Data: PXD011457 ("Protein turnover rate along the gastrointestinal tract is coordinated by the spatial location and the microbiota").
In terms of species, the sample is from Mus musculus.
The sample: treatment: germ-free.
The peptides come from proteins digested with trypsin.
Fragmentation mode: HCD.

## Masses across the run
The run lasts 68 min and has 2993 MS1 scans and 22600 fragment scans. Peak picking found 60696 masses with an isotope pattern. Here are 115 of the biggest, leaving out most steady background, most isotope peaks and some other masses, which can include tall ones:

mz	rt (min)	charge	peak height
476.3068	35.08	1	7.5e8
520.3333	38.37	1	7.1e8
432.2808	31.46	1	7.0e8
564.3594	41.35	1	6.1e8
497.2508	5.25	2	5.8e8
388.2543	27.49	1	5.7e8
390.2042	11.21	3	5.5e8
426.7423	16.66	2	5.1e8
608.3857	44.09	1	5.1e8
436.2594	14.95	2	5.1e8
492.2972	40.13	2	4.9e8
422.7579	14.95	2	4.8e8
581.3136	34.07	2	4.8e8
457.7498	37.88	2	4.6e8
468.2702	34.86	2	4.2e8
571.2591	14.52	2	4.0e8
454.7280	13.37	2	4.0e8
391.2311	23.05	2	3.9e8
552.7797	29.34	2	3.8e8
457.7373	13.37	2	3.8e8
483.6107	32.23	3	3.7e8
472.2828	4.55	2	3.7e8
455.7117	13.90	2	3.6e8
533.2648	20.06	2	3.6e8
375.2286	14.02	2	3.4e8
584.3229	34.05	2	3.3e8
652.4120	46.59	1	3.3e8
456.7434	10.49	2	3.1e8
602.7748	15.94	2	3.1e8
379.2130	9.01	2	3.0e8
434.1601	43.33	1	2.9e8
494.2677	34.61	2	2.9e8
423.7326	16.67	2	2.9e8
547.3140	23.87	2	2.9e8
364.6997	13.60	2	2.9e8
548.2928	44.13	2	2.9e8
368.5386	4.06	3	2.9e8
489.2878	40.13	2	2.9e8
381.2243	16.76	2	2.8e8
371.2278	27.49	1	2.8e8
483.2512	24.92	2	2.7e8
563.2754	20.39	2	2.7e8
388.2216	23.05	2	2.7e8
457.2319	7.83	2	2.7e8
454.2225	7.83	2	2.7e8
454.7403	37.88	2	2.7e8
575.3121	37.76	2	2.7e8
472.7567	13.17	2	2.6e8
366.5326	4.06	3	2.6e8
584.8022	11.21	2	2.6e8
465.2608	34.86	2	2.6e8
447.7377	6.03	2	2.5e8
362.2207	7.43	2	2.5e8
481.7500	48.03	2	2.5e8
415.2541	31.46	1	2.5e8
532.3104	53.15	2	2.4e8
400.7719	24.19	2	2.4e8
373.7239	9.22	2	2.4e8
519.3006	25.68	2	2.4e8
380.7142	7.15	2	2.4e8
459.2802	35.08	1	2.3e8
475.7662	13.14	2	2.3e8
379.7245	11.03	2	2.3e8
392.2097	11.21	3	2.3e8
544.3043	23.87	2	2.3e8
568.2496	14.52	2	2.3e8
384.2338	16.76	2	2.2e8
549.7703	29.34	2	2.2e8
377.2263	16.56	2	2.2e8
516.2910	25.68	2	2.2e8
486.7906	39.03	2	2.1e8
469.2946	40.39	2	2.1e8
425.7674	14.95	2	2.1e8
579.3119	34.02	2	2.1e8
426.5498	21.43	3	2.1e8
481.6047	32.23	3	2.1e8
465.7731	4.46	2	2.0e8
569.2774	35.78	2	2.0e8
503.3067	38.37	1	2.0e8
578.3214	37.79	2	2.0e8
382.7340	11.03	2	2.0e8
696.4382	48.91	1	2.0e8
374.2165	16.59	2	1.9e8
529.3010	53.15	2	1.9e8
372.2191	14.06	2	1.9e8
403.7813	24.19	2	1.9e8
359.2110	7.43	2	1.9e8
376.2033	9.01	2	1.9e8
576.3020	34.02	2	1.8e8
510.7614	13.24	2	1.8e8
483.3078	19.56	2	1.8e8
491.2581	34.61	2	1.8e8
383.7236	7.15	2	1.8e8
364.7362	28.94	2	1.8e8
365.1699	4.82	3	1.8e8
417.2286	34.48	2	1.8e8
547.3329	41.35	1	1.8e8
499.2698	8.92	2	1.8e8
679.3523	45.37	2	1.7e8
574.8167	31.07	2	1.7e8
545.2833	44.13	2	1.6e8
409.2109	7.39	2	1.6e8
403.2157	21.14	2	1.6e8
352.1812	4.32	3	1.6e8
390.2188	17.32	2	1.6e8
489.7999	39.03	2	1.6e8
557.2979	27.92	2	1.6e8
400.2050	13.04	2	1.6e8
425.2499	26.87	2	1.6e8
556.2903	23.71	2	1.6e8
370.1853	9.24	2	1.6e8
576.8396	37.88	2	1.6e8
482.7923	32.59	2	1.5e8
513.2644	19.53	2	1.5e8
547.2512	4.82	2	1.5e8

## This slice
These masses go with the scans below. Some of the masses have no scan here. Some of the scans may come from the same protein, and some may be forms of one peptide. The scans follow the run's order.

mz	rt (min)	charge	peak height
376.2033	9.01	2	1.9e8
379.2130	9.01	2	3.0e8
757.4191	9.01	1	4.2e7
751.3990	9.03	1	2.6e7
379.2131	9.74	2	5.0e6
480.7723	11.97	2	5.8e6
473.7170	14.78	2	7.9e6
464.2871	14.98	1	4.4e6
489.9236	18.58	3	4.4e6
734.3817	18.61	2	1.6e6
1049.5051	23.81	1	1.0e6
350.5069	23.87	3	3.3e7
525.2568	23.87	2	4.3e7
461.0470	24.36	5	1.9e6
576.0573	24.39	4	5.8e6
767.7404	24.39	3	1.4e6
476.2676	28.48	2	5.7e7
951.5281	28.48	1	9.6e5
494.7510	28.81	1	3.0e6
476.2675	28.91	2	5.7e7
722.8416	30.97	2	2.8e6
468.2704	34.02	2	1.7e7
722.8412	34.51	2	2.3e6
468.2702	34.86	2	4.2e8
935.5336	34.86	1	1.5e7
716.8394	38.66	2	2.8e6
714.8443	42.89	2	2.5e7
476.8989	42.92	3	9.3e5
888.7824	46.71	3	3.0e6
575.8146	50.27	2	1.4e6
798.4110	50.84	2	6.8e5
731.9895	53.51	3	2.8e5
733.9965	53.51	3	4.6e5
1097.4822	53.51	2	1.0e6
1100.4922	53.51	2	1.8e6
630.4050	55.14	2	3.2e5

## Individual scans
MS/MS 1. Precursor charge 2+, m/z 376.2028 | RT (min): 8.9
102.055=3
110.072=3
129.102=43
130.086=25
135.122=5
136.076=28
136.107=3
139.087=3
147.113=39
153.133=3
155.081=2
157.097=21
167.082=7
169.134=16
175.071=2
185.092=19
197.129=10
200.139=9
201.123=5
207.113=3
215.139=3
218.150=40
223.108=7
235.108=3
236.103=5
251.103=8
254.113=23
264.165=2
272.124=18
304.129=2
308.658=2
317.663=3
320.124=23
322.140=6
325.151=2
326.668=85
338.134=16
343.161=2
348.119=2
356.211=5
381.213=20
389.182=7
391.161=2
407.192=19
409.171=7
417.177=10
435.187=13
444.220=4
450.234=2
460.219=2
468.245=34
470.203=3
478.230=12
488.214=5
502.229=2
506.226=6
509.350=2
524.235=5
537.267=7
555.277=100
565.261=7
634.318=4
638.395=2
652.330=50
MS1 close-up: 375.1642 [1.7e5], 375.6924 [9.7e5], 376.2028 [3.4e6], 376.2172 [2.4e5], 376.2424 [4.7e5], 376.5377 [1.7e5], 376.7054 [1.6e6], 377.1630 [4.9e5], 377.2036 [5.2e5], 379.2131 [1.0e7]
Candidates, best first:
1. VPSSYAK, secure
Annotation:
147.11 → y(1)
218.15 → y(2)
381.21 → y(3)
468.25 → y(4)
555.28 → y(5)
652.33 → y(6)
326.67 → y(6)++
197.13 → b(2)
129.10 → y(1)-H2O
130.09 → y(1)-NH3
200.14 → y(2)-H2O
201.12 → y(2)-NH3
450.23 → y(4)-H2O
537.27 → y(5)-H2O
634.32 → y(6)-H2O
317.66 → y(6)-H2O++
169.13 → a(2)
157.10 → int PS-CO
167.08 → int PS-H2O
175.07 → int SS
185.09 → int PS
207.11 → int YA-CO
223.11 → int SY-CO
235.11 → int YA
251.10 → int SY
254.11 → int PSS-H2O
272.12 → int PSS
304.13 → int SYA-H2O
320.12 → int SSY-H2O
322.14 → int SYA
338.13 → int SSY
409.17 → int SSYA
435.19 → int PSSY
506.23 → int PSSYA
136.08 → imm Y

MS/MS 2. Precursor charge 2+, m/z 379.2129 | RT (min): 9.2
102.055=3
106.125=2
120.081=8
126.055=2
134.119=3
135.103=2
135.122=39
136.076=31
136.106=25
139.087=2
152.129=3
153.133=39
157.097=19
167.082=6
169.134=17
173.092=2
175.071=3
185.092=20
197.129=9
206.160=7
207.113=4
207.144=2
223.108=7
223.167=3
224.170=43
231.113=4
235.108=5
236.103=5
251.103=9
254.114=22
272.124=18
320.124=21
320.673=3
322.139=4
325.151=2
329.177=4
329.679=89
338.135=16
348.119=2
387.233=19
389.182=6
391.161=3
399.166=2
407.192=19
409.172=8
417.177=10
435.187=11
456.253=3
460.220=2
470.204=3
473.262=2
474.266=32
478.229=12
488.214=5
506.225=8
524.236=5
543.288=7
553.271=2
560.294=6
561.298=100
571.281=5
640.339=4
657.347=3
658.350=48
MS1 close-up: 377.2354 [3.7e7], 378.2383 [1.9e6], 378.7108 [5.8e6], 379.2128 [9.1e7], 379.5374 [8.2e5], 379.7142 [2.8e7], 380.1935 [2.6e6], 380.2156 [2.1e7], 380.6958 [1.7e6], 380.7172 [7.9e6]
Compared with scan 1, this peptide measures about 6.02 Da heavier. Recurring here: scan 1's b(2). Moved by the same mass: that scan's y(1) to 153.13, y(2) to 224.17, y(3) to 387.23, y(4) to 474.27, y(5) to 561.30.
Candidates, best first:
1. VPSSYAK(+6.02), secure
Annotation:
153.13 → y(1)
224.17 → y(2)
387.23 → y(3)
474.27 → y(4)
561.30 → y(5)
658.35 → y(6)
329.68 → y(6)++
197.13 → b(2)
135.12 → y(1)-H2O
136.11 → y(1)-NH3
206.16 → y(2)-H2O
207.14 → y(2)-NH3
456.25 → y(4)-H2O
543.29 → y(5)-H2O
640.34 → y(6)-H2O
320.67 → y(6)-H2O++
169.13 → a(2)
157.10 → int PS-CO
167.08 → int PS-H2O
175.07 → int SS
185.09 → int PS
207.11 → int YA-CO
223.11 → int SY-CO
235.11 → int YA
251.10 → int SY
254.11 → int PSS-H2O
272.12 → int PSS
320.12 → int SSY-H2O
322.14 → int SYA
338.14 → int SSY
409.17 → int SSYA
435.19 → int PSSY
506.23 → int PSSYA
136.08 → imm Y

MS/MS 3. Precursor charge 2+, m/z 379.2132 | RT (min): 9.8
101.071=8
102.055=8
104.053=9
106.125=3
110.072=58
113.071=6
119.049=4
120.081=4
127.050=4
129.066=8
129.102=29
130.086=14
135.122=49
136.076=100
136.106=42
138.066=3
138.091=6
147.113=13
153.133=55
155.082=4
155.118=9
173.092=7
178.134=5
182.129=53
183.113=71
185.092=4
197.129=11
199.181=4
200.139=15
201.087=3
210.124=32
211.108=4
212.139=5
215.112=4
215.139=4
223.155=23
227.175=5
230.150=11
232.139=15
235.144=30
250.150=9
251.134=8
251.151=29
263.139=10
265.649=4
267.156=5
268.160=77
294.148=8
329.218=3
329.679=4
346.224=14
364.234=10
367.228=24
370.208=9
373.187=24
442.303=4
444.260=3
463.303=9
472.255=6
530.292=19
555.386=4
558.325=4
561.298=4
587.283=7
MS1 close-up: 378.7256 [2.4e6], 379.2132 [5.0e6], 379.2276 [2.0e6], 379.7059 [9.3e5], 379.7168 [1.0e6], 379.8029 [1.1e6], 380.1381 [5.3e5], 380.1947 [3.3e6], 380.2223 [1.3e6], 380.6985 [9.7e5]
Candidates, best first: none found

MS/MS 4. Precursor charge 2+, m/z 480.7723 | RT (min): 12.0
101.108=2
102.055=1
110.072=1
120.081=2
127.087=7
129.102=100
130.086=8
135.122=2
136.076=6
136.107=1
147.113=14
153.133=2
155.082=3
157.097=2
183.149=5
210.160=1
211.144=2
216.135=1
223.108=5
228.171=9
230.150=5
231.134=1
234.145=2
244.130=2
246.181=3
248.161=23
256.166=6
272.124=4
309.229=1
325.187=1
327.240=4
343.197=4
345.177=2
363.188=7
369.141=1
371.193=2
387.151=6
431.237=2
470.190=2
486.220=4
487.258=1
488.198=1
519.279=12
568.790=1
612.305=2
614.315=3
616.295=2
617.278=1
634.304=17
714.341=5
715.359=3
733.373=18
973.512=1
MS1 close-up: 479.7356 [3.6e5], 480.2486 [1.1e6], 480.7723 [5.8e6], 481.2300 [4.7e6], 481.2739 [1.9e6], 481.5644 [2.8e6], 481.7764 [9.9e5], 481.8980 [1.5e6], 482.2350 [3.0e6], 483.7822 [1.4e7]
Candidates, best first:
1. VKVN(+0.98)GVDTK, secure
Annotation:
147.11 → y(1)
248.16 → y(2)
363.19 → y(3)
519.28 → y(5)
634.30 → y(6)
733.37 → y(7)
431.24 → y(8)++
228.17 → b(2)
327.24 → b(3)
129.10 → y(1)-H2O
130.09 → y(1)-NH3
230.15 → y(2)-H2O
231.13 → y(2)-NH3
345.18 → y(3)-H2O
616.30 → y(6)-H2O
617.28 → y(6)-NH3
715.36 → y(7)-H2O
210.16 → b(2)-H2O
211.14 → b(2)-NH3
309.23 → b(3)-H2O
157.10 → int GV
272.12 → int VN(+0.98)G
343.20 → int KVN(+0.98)
371.19 → int VN(+0.98)GV
387.15 → int N(+0.98)GVD
101.11 → imm K

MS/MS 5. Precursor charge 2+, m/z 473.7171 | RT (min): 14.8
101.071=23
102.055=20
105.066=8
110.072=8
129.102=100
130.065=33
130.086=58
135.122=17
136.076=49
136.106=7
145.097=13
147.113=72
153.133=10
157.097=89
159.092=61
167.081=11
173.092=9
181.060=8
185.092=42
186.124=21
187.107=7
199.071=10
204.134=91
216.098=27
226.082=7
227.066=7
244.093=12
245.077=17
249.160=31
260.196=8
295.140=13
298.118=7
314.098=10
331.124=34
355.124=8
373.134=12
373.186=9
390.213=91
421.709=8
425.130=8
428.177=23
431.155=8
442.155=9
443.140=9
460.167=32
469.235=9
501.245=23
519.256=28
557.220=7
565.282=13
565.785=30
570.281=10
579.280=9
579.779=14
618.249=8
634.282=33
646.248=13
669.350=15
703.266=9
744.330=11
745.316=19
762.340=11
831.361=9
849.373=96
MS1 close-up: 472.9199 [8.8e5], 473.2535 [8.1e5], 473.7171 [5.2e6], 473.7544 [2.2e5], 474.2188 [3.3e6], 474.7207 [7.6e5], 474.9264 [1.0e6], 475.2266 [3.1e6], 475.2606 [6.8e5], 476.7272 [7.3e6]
Candidates, best first:
1. PSQDEWGK, secure
Annotation:
147.11 → y(1)
204.13 → y(2)
390.21 → y(3)
519.26 → y(4)
634.28 → y(5)
762.34 → y(6)
849.37 → y(7)
185.09 → b(2)
428.18 → b(4)
557.22 → b(5)
129.10 → y(1)-H2O
130.09 → y(1)-NH3
186.12 → y(2)-H2O
187.11 → y(2)-NH3
373.19 → y(3)-NH3
501.25 → y(4)-H2O
744.33 → y(6)-H2O
745.32 → y(6)-NH3
831.36 → y(7)-H2O
167.08 → b(2)-H2O
295.14 → b(3)-H2O
157.10 → a(2)
216.10 → int SQ
227.07 → int DE-H2O
244.09 → int QD
245.08 → int DE
331.12 → int SQD
355.12 → int QDE-H2O
373.13 → int QDE
431.16 → int DEW
460.17 → int SQDE
101.07 → imm Q
102.06 → imm E
159.09 → imm W

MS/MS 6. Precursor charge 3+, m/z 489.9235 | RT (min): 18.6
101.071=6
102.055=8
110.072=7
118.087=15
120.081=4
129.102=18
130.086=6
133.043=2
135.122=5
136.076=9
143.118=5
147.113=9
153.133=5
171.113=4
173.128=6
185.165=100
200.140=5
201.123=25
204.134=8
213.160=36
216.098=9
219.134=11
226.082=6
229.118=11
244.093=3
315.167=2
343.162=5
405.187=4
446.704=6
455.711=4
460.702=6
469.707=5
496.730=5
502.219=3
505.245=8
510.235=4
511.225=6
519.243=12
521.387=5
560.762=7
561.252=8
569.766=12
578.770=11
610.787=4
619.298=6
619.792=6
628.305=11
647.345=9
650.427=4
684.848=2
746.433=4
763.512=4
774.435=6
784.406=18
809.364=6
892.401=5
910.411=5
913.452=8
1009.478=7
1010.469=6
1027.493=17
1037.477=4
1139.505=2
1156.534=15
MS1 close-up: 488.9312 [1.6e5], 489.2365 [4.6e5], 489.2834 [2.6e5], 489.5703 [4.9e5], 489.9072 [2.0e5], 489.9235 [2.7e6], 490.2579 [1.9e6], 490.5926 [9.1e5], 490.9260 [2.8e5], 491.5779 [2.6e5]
Candidates, best first:
1. VLVENEHRGSQTV, secure
Annotation:
118.09 → y(1)
219.13 → y(2)
647.35 → y(6)
784.41 → y(7)
913.45 → y(8)
1027.49 → y(9)
1156.53 → y(10)
578.77 → y(10)++
628.31 → y(11)++
684.85 → y(12)++
213.16 → b(2)
201.12 → y(2)-H2O
1009.48 → y(9)-H2O
1010.47 → y(9)-NH3
505.25 → y(9)-H2O++
1139.51 → y(10)-NH3
569.77 → y(10)-H2O++
619.30 → y(11)-H2O++
619.79 → y(11)-NH3++
185.17 → a(2)
216.10 → int SQ
226.08 → int EN-H2O
229.12 → int VE
244.09 → int EN
343.16 → int VEN
101.07 → imm Q
102.06 → imm E
110.07 → imm H

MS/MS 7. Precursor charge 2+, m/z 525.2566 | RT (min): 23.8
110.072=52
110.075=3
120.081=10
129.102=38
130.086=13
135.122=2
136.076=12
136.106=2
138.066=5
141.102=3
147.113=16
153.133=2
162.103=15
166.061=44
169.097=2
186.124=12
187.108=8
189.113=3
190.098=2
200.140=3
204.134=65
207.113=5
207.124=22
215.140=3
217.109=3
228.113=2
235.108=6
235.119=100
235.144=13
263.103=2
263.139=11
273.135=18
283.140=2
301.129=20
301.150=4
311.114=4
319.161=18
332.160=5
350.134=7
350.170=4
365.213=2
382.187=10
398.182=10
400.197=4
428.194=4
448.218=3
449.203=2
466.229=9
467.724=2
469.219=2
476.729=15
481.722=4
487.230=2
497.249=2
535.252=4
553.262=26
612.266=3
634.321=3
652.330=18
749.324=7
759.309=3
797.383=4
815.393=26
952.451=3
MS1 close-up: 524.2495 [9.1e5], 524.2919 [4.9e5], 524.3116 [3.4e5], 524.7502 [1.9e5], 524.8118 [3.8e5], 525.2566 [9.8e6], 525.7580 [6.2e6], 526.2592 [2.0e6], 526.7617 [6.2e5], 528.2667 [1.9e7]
Candidates, best first:
1. PHYVSFDGK, secure
Annotation:
147.11 → y(1)
204.13 → y(2)
319.16 → y(3)
466.23 → y(4)
553.26 → y(5)
652.33 → y(6)
815.39 → y(7)
952.45 → y(8)
476.73 → y(8)++
235.12 → b(2)
398.18 → b(3)
497.25 → b(4)
129.10 → y(1)-H2O
130.09 → y(1)-NH3
186.12 → y(2)-H2O
187.11 → y(2)-NH3
301.15 → y(3)-H2O
448.22 → y(4)-H2O
449.20 → y(4)-NH3
535.25 → y(5)-H2O
634.32 → y(6)-H2O
797.38 → y(7)-H2O
467.72 → y(8)-H2O++
217.11 → b(2)-H2O
207.12 → a(2)
207.11 → int SF-CO
235.11 → int SF
235.14 → int YV-CO
263.10 → int FD
263.14 → int YV
273.14 → int HY-CO
301.13 → int HY
332.16 → int YVS-H2O
350.13 → int SFD
350.17 → int YVS
400.20 → int HYV
487.23 → int HYVS
110.07 → imm H
120.08 → imm F
136.08 → imm Y

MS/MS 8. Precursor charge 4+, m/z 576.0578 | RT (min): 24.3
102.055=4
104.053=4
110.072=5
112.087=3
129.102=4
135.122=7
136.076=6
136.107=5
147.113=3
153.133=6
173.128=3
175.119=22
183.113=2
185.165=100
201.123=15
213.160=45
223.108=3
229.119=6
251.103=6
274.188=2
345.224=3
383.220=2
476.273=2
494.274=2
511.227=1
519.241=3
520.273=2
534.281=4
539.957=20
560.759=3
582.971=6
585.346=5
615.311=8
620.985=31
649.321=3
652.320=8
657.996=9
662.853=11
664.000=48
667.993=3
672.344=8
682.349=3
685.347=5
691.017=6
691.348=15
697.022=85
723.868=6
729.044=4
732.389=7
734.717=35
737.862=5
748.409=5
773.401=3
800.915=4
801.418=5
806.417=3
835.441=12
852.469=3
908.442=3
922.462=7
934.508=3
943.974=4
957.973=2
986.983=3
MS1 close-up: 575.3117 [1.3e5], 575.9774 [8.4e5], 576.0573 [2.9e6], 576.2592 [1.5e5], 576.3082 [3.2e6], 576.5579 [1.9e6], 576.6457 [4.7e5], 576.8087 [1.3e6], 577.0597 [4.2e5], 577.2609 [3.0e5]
Candidates, best first:
1. VLVENEHRGSQTVSYTRAVR, secure
Annotation:
175.12 → y(1)
274.19 → y(2)
345.22 → y(3)
383.22 → y(6)++
852.47 → y(7)
476.27 → y(8)++
662.85 → y(12)++
494.27 → y(13)+++
539.96 → y(14)+++
582.97 → y(15)+++
620.99 → y(16)+++
664.00 → y(17)+++
697.02 → y(18)+++
734.72 → y(19)+++
213.16 → b(2)
585.35 → y(5)-NH3
748.41 → y(6)-NH3
835.44 → y(7)-NH3
934.51 → y(8)-NH3
732.39 → y(13)-NH3++
800.92 → y(14)-NH3++
922.46 → y(16)-NH3++
986.98 → y(17)-NH3++
185.17 → a(2)
173.13 → int TV-CO
183.11 → int TV-H2O
201.12 → int TV
223.11 → int SY-CO
229.12 → int VE
251.10 → int SY
102.06 → imm E
110.07 → imm H
112.09 → imm R-NH3
136.08 → imm Y
801.42 → y(14)-NH3++ isotope

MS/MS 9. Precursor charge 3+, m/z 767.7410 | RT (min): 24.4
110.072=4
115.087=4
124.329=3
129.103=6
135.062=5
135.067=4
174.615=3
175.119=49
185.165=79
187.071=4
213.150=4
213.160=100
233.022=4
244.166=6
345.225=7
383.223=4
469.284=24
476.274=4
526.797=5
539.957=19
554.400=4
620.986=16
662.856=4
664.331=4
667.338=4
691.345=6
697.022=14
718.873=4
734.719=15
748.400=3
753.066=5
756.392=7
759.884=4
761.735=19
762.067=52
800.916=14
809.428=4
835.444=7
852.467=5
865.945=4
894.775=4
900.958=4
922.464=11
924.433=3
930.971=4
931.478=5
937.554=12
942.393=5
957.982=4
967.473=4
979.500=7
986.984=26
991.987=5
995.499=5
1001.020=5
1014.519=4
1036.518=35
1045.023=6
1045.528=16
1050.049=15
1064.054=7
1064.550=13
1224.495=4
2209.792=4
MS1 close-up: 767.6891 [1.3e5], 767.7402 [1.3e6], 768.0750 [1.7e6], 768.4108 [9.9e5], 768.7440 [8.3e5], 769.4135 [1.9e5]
Same neutral mass as scan 8, in a different charge state and at about the same time. Recurring here: scan 8's y(1), y(3), y(6)++, y(7), y(8)++, y(12)++, y(18)+++ and y(19)+++.
Candidates, best first:
1. VLVENEHRGSQTVSYTRAVR, secure
Annotation:
175.12 → y(1)
345.23 → y(3)
383.22 → y(6)++
852.47 → y(7)
476.27 → y(8)++
526.80 → y(9)++
662.86 → y(12)++
809.43 → y(14)++
930.97 → y(16)++
995.50 → y(17)++
1045.02 → y(18)++
697.02 → y(18)+++
734.72 → y(19)+++
213.16 → b(2)
900.96 → b(16)++
1014.52 → b(18)++
1064.05 → b(19)++
835.44 → y(7)-NH3
800.92 → y(14)-NH3++
922.46 → y(16)-NH3++
986.98 → y(17)-NH3++
1036.52 → y(18)-NH3++
667.34 → b(6)-NH3
759.88 → b(14)-H2O++
185.17 → a(2)
761.74 → prec-H2O+++
762.07 → prec-NH3+++
110.07 → imm H
931.48 → y(16)++ isotope
1064.55 → b(19)++ isotope

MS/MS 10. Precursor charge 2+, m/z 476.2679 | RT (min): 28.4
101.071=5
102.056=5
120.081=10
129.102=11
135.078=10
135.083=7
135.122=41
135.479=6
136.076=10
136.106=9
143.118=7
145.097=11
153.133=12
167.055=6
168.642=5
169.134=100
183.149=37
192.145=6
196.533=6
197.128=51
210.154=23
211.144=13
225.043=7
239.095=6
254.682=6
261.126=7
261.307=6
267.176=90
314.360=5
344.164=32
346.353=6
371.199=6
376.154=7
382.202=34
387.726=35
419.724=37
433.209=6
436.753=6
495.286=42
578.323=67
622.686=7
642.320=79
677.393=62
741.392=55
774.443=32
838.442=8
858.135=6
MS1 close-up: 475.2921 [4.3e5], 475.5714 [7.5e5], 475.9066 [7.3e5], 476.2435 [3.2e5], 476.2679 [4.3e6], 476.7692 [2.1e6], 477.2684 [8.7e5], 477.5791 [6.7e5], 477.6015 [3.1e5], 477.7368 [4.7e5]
Candidates, best first:
1. LPVM(+15.99)LDGGK(+6.02), secure
Annotation:
153.13 → y(1)
210.15 → y(2)
267.18 → y(3)
382.20 → y(4)
495.29 → y(5)
642.32 → y(6)
741.39 → y(7)
371.20 → y(7)++
838.44 → y(8)
419.72 → y(8)++
211.14 → b(2)
135.12 → y(1)-H2O
136.11 → y(1)-NH3
192.15 → y(2)-H2O
578.32 → y(6)-CH4SO
677.39 → y(7)-CH4SO
774.44 → y(8)-CH4SO
387.73 → y(8)-CH4SO++
183.15 → a(2)
169.13 → int PV-CO
197.13 → int PV
261.13 → int M(+15.99)L
344.16 → int PVM(+15.99)
376.15 → int M(+15.99)LD

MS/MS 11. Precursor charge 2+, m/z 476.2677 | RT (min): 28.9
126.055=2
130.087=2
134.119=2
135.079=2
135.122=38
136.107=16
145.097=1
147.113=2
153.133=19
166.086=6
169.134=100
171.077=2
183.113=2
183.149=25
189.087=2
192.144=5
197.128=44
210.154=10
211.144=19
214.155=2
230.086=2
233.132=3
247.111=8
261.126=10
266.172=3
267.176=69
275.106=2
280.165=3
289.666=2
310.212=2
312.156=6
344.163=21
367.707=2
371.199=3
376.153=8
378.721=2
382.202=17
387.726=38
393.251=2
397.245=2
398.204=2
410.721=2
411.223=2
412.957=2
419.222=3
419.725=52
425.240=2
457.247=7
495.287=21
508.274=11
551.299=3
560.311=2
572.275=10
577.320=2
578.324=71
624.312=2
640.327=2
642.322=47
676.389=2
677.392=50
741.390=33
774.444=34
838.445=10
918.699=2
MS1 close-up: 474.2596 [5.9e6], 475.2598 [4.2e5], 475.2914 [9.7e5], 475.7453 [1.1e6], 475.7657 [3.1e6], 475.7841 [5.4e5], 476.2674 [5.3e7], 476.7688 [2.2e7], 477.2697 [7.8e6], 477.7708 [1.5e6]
Same precursor as scan 10. The peaks in common include scan 10's y(3), y(4), y(5), y(6), y(7), y(7)++, y(8) and y(8)++.
Candidates, best first:
1. LPVM(+15.99)LDGGK(+6.02), secure
Annotation:
153.13 → y(1)
210.15 → y(2)
267.18 → y(3)
382.20 → y(4)
495.29 → y(5)
642.32 → y(6)
741.39 → y(7)
371.20 → y(7)++
838.45 → y(8)
419.73 → y(8)++
211.14 → b(2)
310.21 → b(3)
457.25 → b(4)
135.12 → y(1)-H2O
136.11 → y(1)-NH3
192.14 → y(2)-H2O
578.32 → y(6)-CH4SO
624.31 → y(6)-H2O
677.39 → y(7)-CH4SO
774.44 → y(8)-CH4SO
387.73 → y(8)-CH4SO++
410.72 → y(8)-H2O++
393.25 → b(4)-CH4SO
183.15 → a(2)
169.13 → int PV-CO
197.13 → int PV
233.13 → int M(+15.99)L-CO
247.11 → int VM(+15.99)
261.13 → int M(+15.99)L
344.16 → int PVM(+15.99)
376.15 → int M(+15.99)LD
572.28 → int PVM(+15.99)LD

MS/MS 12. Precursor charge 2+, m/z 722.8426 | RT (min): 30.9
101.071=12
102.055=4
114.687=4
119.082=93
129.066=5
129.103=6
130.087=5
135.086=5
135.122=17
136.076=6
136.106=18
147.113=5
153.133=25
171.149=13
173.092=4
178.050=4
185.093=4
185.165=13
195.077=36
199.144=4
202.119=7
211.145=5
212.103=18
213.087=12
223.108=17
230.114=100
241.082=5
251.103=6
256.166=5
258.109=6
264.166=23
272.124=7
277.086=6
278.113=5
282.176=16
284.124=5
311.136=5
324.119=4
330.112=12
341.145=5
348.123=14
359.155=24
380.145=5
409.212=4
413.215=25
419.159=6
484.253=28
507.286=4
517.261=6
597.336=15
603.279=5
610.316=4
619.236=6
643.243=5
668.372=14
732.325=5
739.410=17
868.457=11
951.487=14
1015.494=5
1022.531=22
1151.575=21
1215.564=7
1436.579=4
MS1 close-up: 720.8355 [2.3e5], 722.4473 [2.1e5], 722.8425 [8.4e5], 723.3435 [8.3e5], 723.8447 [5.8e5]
Candidates, best first:
1. TQEAM(+15.99)EAALAMEK(+6.02), secure
Annotation:
153.13 → y(1)
282.18 → y(2)
413.22 → y(3)
484.25 → y(4)
597.34 → y(5)
668.37 → y(6)
739.41 → y(7)
868.46 → y(8)
1015.49 → y(9)
1215.56 → y(11)
230.11 → b(2)
359.16 → b(3)
135.12 → y(1)-H2O
136.11 → y(1)-NH3
264.17 → y(2)-H2O
951.49 → y(9)-CH4SO
1022.53 → y(10)-CH4SO
1151.58 → y(11)-CH4SO
212.10 → b(2)-H2O
213.09 → b(2)-NH3
341.15 → b(3)-H2O
202.12 → a(2)
256.17 → int AAL
258.11 → int QE
272.12 → int EAA
277.09 → int M(+15.99)E
330.11 → int EAM(+15.99)-H2O
348.12 → int EAM(+15.99)
419.16 → int AM(+15.99)EA
101.07 → imm Q
102.06 → imm E

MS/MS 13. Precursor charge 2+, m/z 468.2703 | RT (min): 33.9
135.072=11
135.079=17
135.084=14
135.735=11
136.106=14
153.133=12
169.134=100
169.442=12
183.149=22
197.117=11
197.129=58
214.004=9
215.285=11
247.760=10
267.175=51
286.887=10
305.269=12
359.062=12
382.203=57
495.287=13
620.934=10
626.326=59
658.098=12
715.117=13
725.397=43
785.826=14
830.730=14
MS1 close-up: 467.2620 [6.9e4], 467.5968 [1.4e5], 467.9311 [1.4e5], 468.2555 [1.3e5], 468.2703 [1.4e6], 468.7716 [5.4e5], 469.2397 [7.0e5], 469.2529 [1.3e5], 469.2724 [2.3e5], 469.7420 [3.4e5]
Compared with scan 11, this peptide measures about 15.99 Da lighter. Recurring here: scan 11's y(1), y(3), y(4) and y(5). Moved by the same mass: that scan's y(6) to 626.33, y(7) to 725.40.
Candidates, best first:
1. LPVMLDGGK(+6.02), secure
Annotation:
153.13 → y(1)
267.18 → y(3)
382.20 → y(4)
495.29 → y(5)
626.33 → y(6)
725.40 → y(7)
136.11 → y(1)-NH3
183.15 → a(2)
169.13 → int PV-CO
197.13 → int PV

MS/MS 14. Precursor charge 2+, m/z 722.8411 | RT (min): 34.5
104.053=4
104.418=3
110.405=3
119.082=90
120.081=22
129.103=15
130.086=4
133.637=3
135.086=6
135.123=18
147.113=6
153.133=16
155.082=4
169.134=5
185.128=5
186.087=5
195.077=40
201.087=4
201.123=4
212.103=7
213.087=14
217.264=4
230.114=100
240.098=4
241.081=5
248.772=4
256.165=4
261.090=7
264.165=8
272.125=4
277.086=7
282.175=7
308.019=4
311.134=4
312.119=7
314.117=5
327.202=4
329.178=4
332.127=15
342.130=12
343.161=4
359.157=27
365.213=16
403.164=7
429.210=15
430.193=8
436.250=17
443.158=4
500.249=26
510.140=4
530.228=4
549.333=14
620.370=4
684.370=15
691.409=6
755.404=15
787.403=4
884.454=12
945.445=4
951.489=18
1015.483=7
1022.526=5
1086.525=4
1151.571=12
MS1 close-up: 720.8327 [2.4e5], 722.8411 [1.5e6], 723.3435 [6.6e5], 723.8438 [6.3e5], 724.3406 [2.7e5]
Same precursor as scan 12, but 4 min later. A modification may sit on another residue here, which would move the fragments between the two sites. The peaks in common include that scan's b(2), b(3), y(1), y(2) and y(9).
Candidates, best first:
1. TQEAMEAALAM(+15.99)EK(+6.02), secure
Annotation:
153.13 → y(1)
282.18 → y(2)
429.21 → y(3)
500.25 → y(4)
684.37 → y(6)
755.40 → y(7)
884.45 → y(8)
1015.48 → y(9)
1086.53 → y(10)
230.11 → b(2)
359.16 → b(3)
430.19 → b(4)
945.45 → b(9)
135.12 → y(1)-H2O
264.17 → y(2)-H2O
365.21 → y(3)-CH4SO
436.25 → y(4)-CH4SO
549.33 → y(5)-CH4SO
620.37 → y(6)-CH4SO
691.41 → y(7)-CH4SO
951.49 → y(9)-CH4SO
1022.53 → y(10)-CH4SO
1151.57 → y(11)-CH4SO
212.10 → b(2)-H2O
213.09 → b(2)-NH3
342.13 → b(3)-NH3
185.13 → int AL
201.09 → int EA
256.17 → int AAL
261.09 → int ME
272.13 → int EAA
277.09 → int M(+15.99)E
314.12 → int EAM-H2O
327.20 → int AALA
332.13 → int EAM
403.16 → int AMEA
104.05 → imm M

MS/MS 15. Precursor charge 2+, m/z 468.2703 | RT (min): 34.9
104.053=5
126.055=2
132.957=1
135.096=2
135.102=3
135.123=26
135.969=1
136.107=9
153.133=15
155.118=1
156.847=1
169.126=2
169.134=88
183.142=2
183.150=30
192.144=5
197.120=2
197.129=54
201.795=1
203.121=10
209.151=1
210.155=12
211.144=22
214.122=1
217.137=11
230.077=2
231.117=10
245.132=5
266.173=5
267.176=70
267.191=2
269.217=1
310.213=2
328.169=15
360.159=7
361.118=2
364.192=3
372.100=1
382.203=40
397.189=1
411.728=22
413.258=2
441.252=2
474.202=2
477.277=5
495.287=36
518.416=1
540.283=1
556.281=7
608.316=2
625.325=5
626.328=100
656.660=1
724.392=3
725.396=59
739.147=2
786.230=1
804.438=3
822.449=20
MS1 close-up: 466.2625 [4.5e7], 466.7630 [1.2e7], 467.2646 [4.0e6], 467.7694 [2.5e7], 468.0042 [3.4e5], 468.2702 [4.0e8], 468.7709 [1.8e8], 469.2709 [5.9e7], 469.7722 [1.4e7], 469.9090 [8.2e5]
The same precursor as scan 13. Shared peaks include scan 13's y(1), y(3), y(4), y(5), y(6) and y(7).
Candidates, best first:
1. LPVMLDGGK(+6.02), secure
Annotation:
153.13 → y(1)
210.16 → y(2)
267.18 → y(3)
382.20 → y(4)
495.29 → y(5)
626.33 → y(6)
725.40 → y(7)
822.45 → y(8)
411.73 → y(8)++
211.14 → b(2)
310.21 → b(3)
441.25 → b(4)
135.12 → y(1)-H2O
136.11 → y(1)-NH3
192.14 → y(2)-H2O
364.19 → y(4)-H2O
477.28 → y(5)-H2O
608.32 → y(6)-H2O
804.44 → y(8)-H2O
183.15 → a(2)
413.26 → a(4)
169.13 → int PV-CO
197.13 → int PV
203.12 → int VM-CO
217.14 → int ML-CO
230.08 → int DGG
231.12 → int VM
245.13 → int ML
328.17 → int PVM
360.16 → int MLD
556.28 → int PVMLD
104.05 → imm M

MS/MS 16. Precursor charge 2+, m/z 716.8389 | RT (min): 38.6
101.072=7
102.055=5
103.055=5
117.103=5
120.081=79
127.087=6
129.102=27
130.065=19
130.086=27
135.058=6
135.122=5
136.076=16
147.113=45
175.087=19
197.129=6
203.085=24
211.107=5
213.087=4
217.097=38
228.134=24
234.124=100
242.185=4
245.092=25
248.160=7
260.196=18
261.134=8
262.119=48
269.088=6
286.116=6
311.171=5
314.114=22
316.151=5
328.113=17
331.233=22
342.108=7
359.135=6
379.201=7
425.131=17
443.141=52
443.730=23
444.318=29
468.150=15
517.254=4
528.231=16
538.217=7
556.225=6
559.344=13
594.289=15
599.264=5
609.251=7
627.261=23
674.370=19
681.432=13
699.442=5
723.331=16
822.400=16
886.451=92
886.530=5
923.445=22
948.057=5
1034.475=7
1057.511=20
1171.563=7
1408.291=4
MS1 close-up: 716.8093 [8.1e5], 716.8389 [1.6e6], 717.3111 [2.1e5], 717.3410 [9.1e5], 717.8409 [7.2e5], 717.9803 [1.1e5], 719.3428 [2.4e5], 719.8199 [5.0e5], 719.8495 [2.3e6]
Candidates, best first:
1. NFNGNPDDDLALK, secure
Annotation:
147.11 → y(1)
260.20 → y(2)
331.23 → y(3)
444.32 → y(4)
559.34 → y(5)
674.37 → y(6)
886.45 → y(8)
443.73 → y(8)++
1057.51 → y(10)
1171.56 → y(11)
262.12 → b(2)
129.10 → y(1)-H2O
130.09 → y(1)-NH3
242.19 → y(2)-H2O
245.09 → b(2)-NH3
359.14 → b(3)-NH3
234.12 → a(2)
213.09 → int PD
286.12 → int NGN
328.11 → int PDD
443.14 → int PDDD
556.23 → int PDDDL
627.26 → int PDDDLA
120.08 → imm F

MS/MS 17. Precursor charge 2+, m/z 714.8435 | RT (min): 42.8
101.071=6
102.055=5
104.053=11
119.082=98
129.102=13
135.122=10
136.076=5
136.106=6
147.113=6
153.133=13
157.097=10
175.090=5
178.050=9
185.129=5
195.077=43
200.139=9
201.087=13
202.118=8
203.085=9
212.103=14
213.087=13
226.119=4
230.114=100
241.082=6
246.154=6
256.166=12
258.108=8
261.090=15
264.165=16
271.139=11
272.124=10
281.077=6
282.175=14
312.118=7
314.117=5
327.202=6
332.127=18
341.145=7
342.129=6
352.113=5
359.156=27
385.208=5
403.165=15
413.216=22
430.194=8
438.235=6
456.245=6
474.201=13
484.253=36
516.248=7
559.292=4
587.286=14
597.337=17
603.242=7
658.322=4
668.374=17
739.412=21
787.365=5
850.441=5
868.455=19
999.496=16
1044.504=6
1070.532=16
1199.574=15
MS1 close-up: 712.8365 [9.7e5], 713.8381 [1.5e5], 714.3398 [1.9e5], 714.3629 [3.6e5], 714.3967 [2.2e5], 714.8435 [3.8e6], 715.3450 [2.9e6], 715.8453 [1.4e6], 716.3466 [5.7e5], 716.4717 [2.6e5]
Compared with scan 14, this peptide measures about 16.00 Da lighter. Recurring here: scan 14's b(2), b(3), b(4), y(1) and y(2). Shifted by that mass: that scan's y(3) to 413.22, y(4) to 484.25, y(6) to 668.37, y(7) to 739.41, y(8) to 868.46.
Candidates, best first:
1. TQEAMEAALAMEK(+6.02), secure
Annotation:
153.13 → y(1)
282.18 → y(2)
413.22 → y(3)
484.25 → y(4)
597.34 → y(5)
668.37 → y(6)
739.41 → y(7)
868.46 → y(8)
999.50 → y(9)
1070.53 → y(10)
1199.57 → y(11)
230.11 → b(2)
359.16 → b(3)
430.19 → b(4)
135.12 → y(1)-H2O
136.11 → y(1)-NH3
264.17 → y(2)-H2O
850.44 → y(8)-H2O
212.10 → b(2)-H2O
213.09 → b(2)-NH3
341.15 → b(3)-H2O
342.13 → b(3)-NH3
202.12 → a(2)
175.09 → int AM-CO
185.13 → int AL
201.09 → int EA
203.09 → int AM
256.17 → int AAL
258.11 → int QE
261.09 → int ME
272.12 → int EAA
314.12 → int EAM-H2O
327.20 → int AALA
332.13 → int EAM
385.21 → int EAAL
403.17 → int AMEA
101.07 → imm Q
102.06 → imm E
104.05 → imm M

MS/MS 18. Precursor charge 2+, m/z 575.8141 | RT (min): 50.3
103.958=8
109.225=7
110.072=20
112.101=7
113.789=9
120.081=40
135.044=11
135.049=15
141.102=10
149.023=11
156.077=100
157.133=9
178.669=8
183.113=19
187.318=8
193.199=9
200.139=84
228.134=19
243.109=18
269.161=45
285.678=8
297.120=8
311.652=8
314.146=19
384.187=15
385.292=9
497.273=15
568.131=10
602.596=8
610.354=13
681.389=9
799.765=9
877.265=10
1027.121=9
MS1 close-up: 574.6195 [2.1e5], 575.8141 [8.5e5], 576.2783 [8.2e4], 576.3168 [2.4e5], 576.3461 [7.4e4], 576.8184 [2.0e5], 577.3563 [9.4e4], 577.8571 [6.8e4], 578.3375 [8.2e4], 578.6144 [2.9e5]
Candidates, best first:
1. NLNQALLDLH, secure
Annotation:
156.08 → y(1)
269.16 → y(2)
384.19 → y(3)
497.27 → y(4)
610.35 → y(5)
681.39 → y(6)
228.13 → b(2)
200.14 → a(2)
243.11 → int NQ
314.15 → int NQA
110.07 → imm H

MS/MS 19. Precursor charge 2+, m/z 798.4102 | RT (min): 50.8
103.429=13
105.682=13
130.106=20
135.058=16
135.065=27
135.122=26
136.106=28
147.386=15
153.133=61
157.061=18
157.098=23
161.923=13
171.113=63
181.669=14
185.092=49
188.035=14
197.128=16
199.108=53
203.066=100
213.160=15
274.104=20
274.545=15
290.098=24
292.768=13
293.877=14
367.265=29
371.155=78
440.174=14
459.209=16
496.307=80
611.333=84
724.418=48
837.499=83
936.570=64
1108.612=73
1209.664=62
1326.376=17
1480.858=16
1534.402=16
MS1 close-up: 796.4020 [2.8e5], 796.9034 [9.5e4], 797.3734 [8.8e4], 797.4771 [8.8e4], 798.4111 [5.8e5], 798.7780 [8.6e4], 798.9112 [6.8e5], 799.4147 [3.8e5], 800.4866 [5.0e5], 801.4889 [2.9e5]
Candidates, best first:
1. SDSPTGDVLLDETLK(+6.02), secure
Annotation:
153.13 → y(1)
367.27 → y(3)
496.31 → y(4)
611.33 → y(5)
724.42 → y(6)
837.50 → y(7)
936.57 → y(8)
1108.61 → y(10)
1209.66 → y(11)
203.07 → b(2)
290.10 → b(3)
135.12 → y(1)-H2O
136.11 → y(1)-NH3
157.10 → int SP-CO
171.11 → int PT-CO
185.09 → int SP
199.11 → int PT
213.16 → int VL
274.10 → int TGD
371.16 → int PTGD
459.21 → int LDET

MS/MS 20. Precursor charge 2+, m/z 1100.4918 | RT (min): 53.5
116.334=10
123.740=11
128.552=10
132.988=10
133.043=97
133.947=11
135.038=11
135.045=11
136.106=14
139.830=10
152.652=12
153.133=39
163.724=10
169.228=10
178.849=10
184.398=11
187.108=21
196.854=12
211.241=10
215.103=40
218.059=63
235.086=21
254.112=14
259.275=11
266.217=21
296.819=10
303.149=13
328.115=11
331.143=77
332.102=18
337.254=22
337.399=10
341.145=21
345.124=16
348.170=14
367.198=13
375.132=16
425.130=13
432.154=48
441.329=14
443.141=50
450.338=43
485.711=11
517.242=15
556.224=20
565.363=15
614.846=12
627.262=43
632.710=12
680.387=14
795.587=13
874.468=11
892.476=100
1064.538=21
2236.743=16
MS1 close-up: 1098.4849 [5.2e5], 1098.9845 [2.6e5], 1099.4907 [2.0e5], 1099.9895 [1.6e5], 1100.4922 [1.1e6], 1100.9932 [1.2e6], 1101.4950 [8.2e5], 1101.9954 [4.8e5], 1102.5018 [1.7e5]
Candidates, best first:
1. DVC(+57.02)GLC(+57.02)GNFNGNPDDDLALK(+6.02), secure
Annotation:
153.13 → y(1)
266.22 → y(2)
337.25 → y(3)
450.34 → y(4)
565.36 → y(5)
680.39 → y(6)
892.48 → y(8)
215.10 → b(2)
375.13 → b(3)
432.15 → b(4)
136.11 → y(1)-NH3
874.47 → y(8)-H2O
187.11 → a(2)
328.12 → int PDD
331.14 → int C(+57.02)GL
332.10 → int C(+57.02)GN
443.14 → int PDDD
556.22 → int PDDDL
627.26 → int PDDDLA
133.04 → imm C(cam)

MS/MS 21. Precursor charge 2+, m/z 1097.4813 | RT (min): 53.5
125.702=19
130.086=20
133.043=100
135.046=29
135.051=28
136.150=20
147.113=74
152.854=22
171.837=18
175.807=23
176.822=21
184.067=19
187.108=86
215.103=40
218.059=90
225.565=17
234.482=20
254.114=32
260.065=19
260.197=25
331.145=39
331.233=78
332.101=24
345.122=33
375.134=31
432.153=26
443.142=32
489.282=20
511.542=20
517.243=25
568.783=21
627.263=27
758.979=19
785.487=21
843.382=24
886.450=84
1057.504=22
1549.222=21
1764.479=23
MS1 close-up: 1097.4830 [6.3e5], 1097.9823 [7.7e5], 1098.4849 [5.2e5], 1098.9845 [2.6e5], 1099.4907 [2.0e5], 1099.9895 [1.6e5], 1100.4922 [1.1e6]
Compared with scan 20, the neutral mass is about 6.02 Da lighter. Recurring here: scan 20's b(2), b(3) and b(4). Moved by the same mass: that scan's y(1) to 147.11, y(2) to 260.20, y(3) to 331.23, y(8) to 886.45.
Candidates, best first:
1. DVC(+57.02)GLC(+57.02)GNFNGNPDDDLALK, probable
Annotation:
147.11 → y(1)
260.20 → y(2)
331.23 → y(3)
886.45 → y(8)
215.10 → b(2)
375.13 → b(3)
432.15 → b(4)
130.09 → y(1)-NH3
187.11 → a(2)
331.15 → int C(+57.02)GL
332.10 → int C(+57.02)GN
443.14 → int PDDD
627.26 → int PDDDLA
133.04 → imm C(cam)

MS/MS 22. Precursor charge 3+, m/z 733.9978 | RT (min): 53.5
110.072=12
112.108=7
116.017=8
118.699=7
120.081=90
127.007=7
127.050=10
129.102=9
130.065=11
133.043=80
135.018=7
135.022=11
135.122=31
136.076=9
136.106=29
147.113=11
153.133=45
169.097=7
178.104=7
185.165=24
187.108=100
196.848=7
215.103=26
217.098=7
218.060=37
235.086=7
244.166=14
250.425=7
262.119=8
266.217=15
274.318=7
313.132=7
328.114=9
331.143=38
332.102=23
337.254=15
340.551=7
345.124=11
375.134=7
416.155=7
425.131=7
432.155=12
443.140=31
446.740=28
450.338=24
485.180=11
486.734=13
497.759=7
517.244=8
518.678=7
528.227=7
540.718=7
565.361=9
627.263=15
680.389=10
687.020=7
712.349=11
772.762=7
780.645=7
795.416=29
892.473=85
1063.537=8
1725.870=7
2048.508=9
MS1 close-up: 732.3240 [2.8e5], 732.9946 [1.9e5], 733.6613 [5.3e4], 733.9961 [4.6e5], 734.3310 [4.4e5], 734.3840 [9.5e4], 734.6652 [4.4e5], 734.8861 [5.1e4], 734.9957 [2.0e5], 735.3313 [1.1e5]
The same neutral mass as scan 20, in a different charge state and at about the same time. The peaks in common include scan 20's b(4), y(1), y(2), y(3), y(4), y(5), y(6) and y(8).
Candidates, best first:
1. DVC(+57.02)GLC(+57.02)GNFNGNPDDDLALK(+6.02), secure
Annotation:
153.13 → y(1)
266.22 → y(2)
337.25 → y(3)
450.34 → y(4)
565.36 → y(5)
680.39 → y(6)
795.42 → y(7)
892.47 → y(8)
446.74 → y(8)++
1063.54 → y(10)
215.10 → b(2)
375.13 → b(3)
432.16 → b(4)
135.12 → y(1)-H2O
136.11 → y(1)-NH3
187.11 → a(2)
218.06 → int C(+57.02)G
262.12 → int NF
328.11 → int PDD
331.14 → int C(+57.02)GL
332.10 → int C(+57.02)GN
443.14 → int PDDD
627.26 → int PDDDLA
120.08 → imm F
133.04 → imm C(cam)

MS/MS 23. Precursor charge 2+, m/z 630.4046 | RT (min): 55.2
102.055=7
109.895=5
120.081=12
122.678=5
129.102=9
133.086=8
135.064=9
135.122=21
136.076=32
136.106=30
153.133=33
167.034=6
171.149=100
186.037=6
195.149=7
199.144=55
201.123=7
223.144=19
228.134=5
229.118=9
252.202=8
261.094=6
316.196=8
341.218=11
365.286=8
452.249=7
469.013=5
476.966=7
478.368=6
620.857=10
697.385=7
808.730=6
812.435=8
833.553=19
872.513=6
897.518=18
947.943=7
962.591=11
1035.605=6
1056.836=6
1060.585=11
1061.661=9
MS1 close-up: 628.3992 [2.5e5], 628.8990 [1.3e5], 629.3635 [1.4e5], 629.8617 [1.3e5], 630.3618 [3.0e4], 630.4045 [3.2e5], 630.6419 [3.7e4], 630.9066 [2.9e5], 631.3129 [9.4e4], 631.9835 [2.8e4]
Candidates, best first:
1. VVVEQLNLLVK(+6.02), secure
Annotation:
153.13 → y(1)
252.20 → y(2)
365.29 → y(3)
478.37 → y(4)
833.55 → y(7)
962.59 → y(8)
1061.66 → y(9)
199.14 → b(2)
135.12 → y(1)-H2O
136.11 → y(1)-NH3
171.15 → a(2)
201.12 → int VE-CO
228.13 → int LN
229.12 → int VE
341.22 → int LNL
102.06 → imm E

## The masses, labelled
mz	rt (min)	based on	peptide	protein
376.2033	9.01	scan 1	VPSSYAK	Fcgbp
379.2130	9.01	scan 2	VPSSYAK(+6.02)	Fcgbp
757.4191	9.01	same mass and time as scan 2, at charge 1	VPSSYAK(+6.02)	Fcgbp
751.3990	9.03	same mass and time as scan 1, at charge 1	VPSSYAK	Fcgbp
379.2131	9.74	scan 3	not assigned	-
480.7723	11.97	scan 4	VKVN(+0.98)GVDTK	Fcgbp
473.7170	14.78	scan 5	PSQDEWGK	Ftl1
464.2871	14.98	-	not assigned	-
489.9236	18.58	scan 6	VLVENEHRGSQTV	Fcgbp
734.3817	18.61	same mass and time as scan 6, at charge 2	VLVENEHRGSQTV	Fcgbp
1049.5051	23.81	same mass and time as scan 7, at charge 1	PHYVSFDGK	Fcgbp
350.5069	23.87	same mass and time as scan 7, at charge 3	PHYVSFDGK	Fcgbp
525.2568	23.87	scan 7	PHYVSFDGK	Fcgbp
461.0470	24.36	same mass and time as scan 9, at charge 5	VLVENEHRGSQTVSYTRAVR	Fcgbp
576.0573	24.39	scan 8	VLVENEHRGSQTVSYTRAVR	Fcgbp
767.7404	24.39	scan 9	VLVENEHRGSQTVSYTRAVR	Fcgbp
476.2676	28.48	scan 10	LPVM(+15.99)LDGGK(+6.02)	Fcgbp
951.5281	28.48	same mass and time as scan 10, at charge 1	LPVM(+15.99)LDGGK(+6.02)	Fcgbp
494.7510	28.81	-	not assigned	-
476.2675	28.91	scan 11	LPVM(+15.99)LDGGK(+6.02)	Fcgbp
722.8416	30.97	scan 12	TQEAM(+15.99)EAALAMEK(+6.02)	Ftl1
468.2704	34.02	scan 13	LPVMLDGGK(+6.02)	Fcgbp
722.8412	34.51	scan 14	TQEAMEAALAM(+15.99)EK(+6.02)	Ftl1
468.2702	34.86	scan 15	LPVMLDGGK(+6.02)	Fcgbp
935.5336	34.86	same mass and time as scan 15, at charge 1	LPVMLDGGK(+6.02)	Fcgbp
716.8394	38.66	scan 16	NFNGNPDDDLALK	Fcgbp
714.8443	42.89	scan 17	TQEAMEAALAMEK(+6.02)	Ftl1
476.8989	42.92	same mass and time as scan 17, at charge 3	TQEAMEAALAMEK(+6.02)	Ftl1
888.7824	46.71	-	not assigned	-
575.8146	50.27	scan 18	NLNQALLDLH	Ftl1
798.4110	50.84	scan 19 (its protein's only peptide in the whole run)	SDSPTGDVLLDETLK(+6.02)	Golph3l (rests on one peptide)
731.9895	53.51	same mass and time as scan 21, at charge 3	DVC(+57.02)GLC(+57.02)GNFNGNPDDDLALK	Fcgbp
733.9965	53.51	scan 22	DVC(+57.02)GLC(+57.02)GNFNGNPDDDLALK(+6.02)	Fcgbp
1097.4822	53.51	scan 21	DVC(+57.02)GLC(+57.02)GNFNGNPDDDLALK	Fcgbp
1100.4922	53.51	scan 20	DVC(+57.02)GLC(+57.02)GNFNGNPDDDLALK(+6.02)	Fcgbp
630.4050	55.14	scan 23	VVVEQLNLLVK(+6.02)	Mpi

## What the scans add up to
- Scans 1, 2, 4, 6, 7, 8, 9, 10, 11, 13, 15, 16, 20, 21 and 22: 8 peptides of Mucin-2 (Fcgbp, E9Q9C6). These scans cover residues 454-462, 489-508, 575-601 and 913-930 of its 2583 residues.
- Scans 5, 12, 14, 17 and 18: 3 peptides of Ferritin light chain 1 (Ftl1, P29391). These scans cover residues 85-115 of its 183 residues.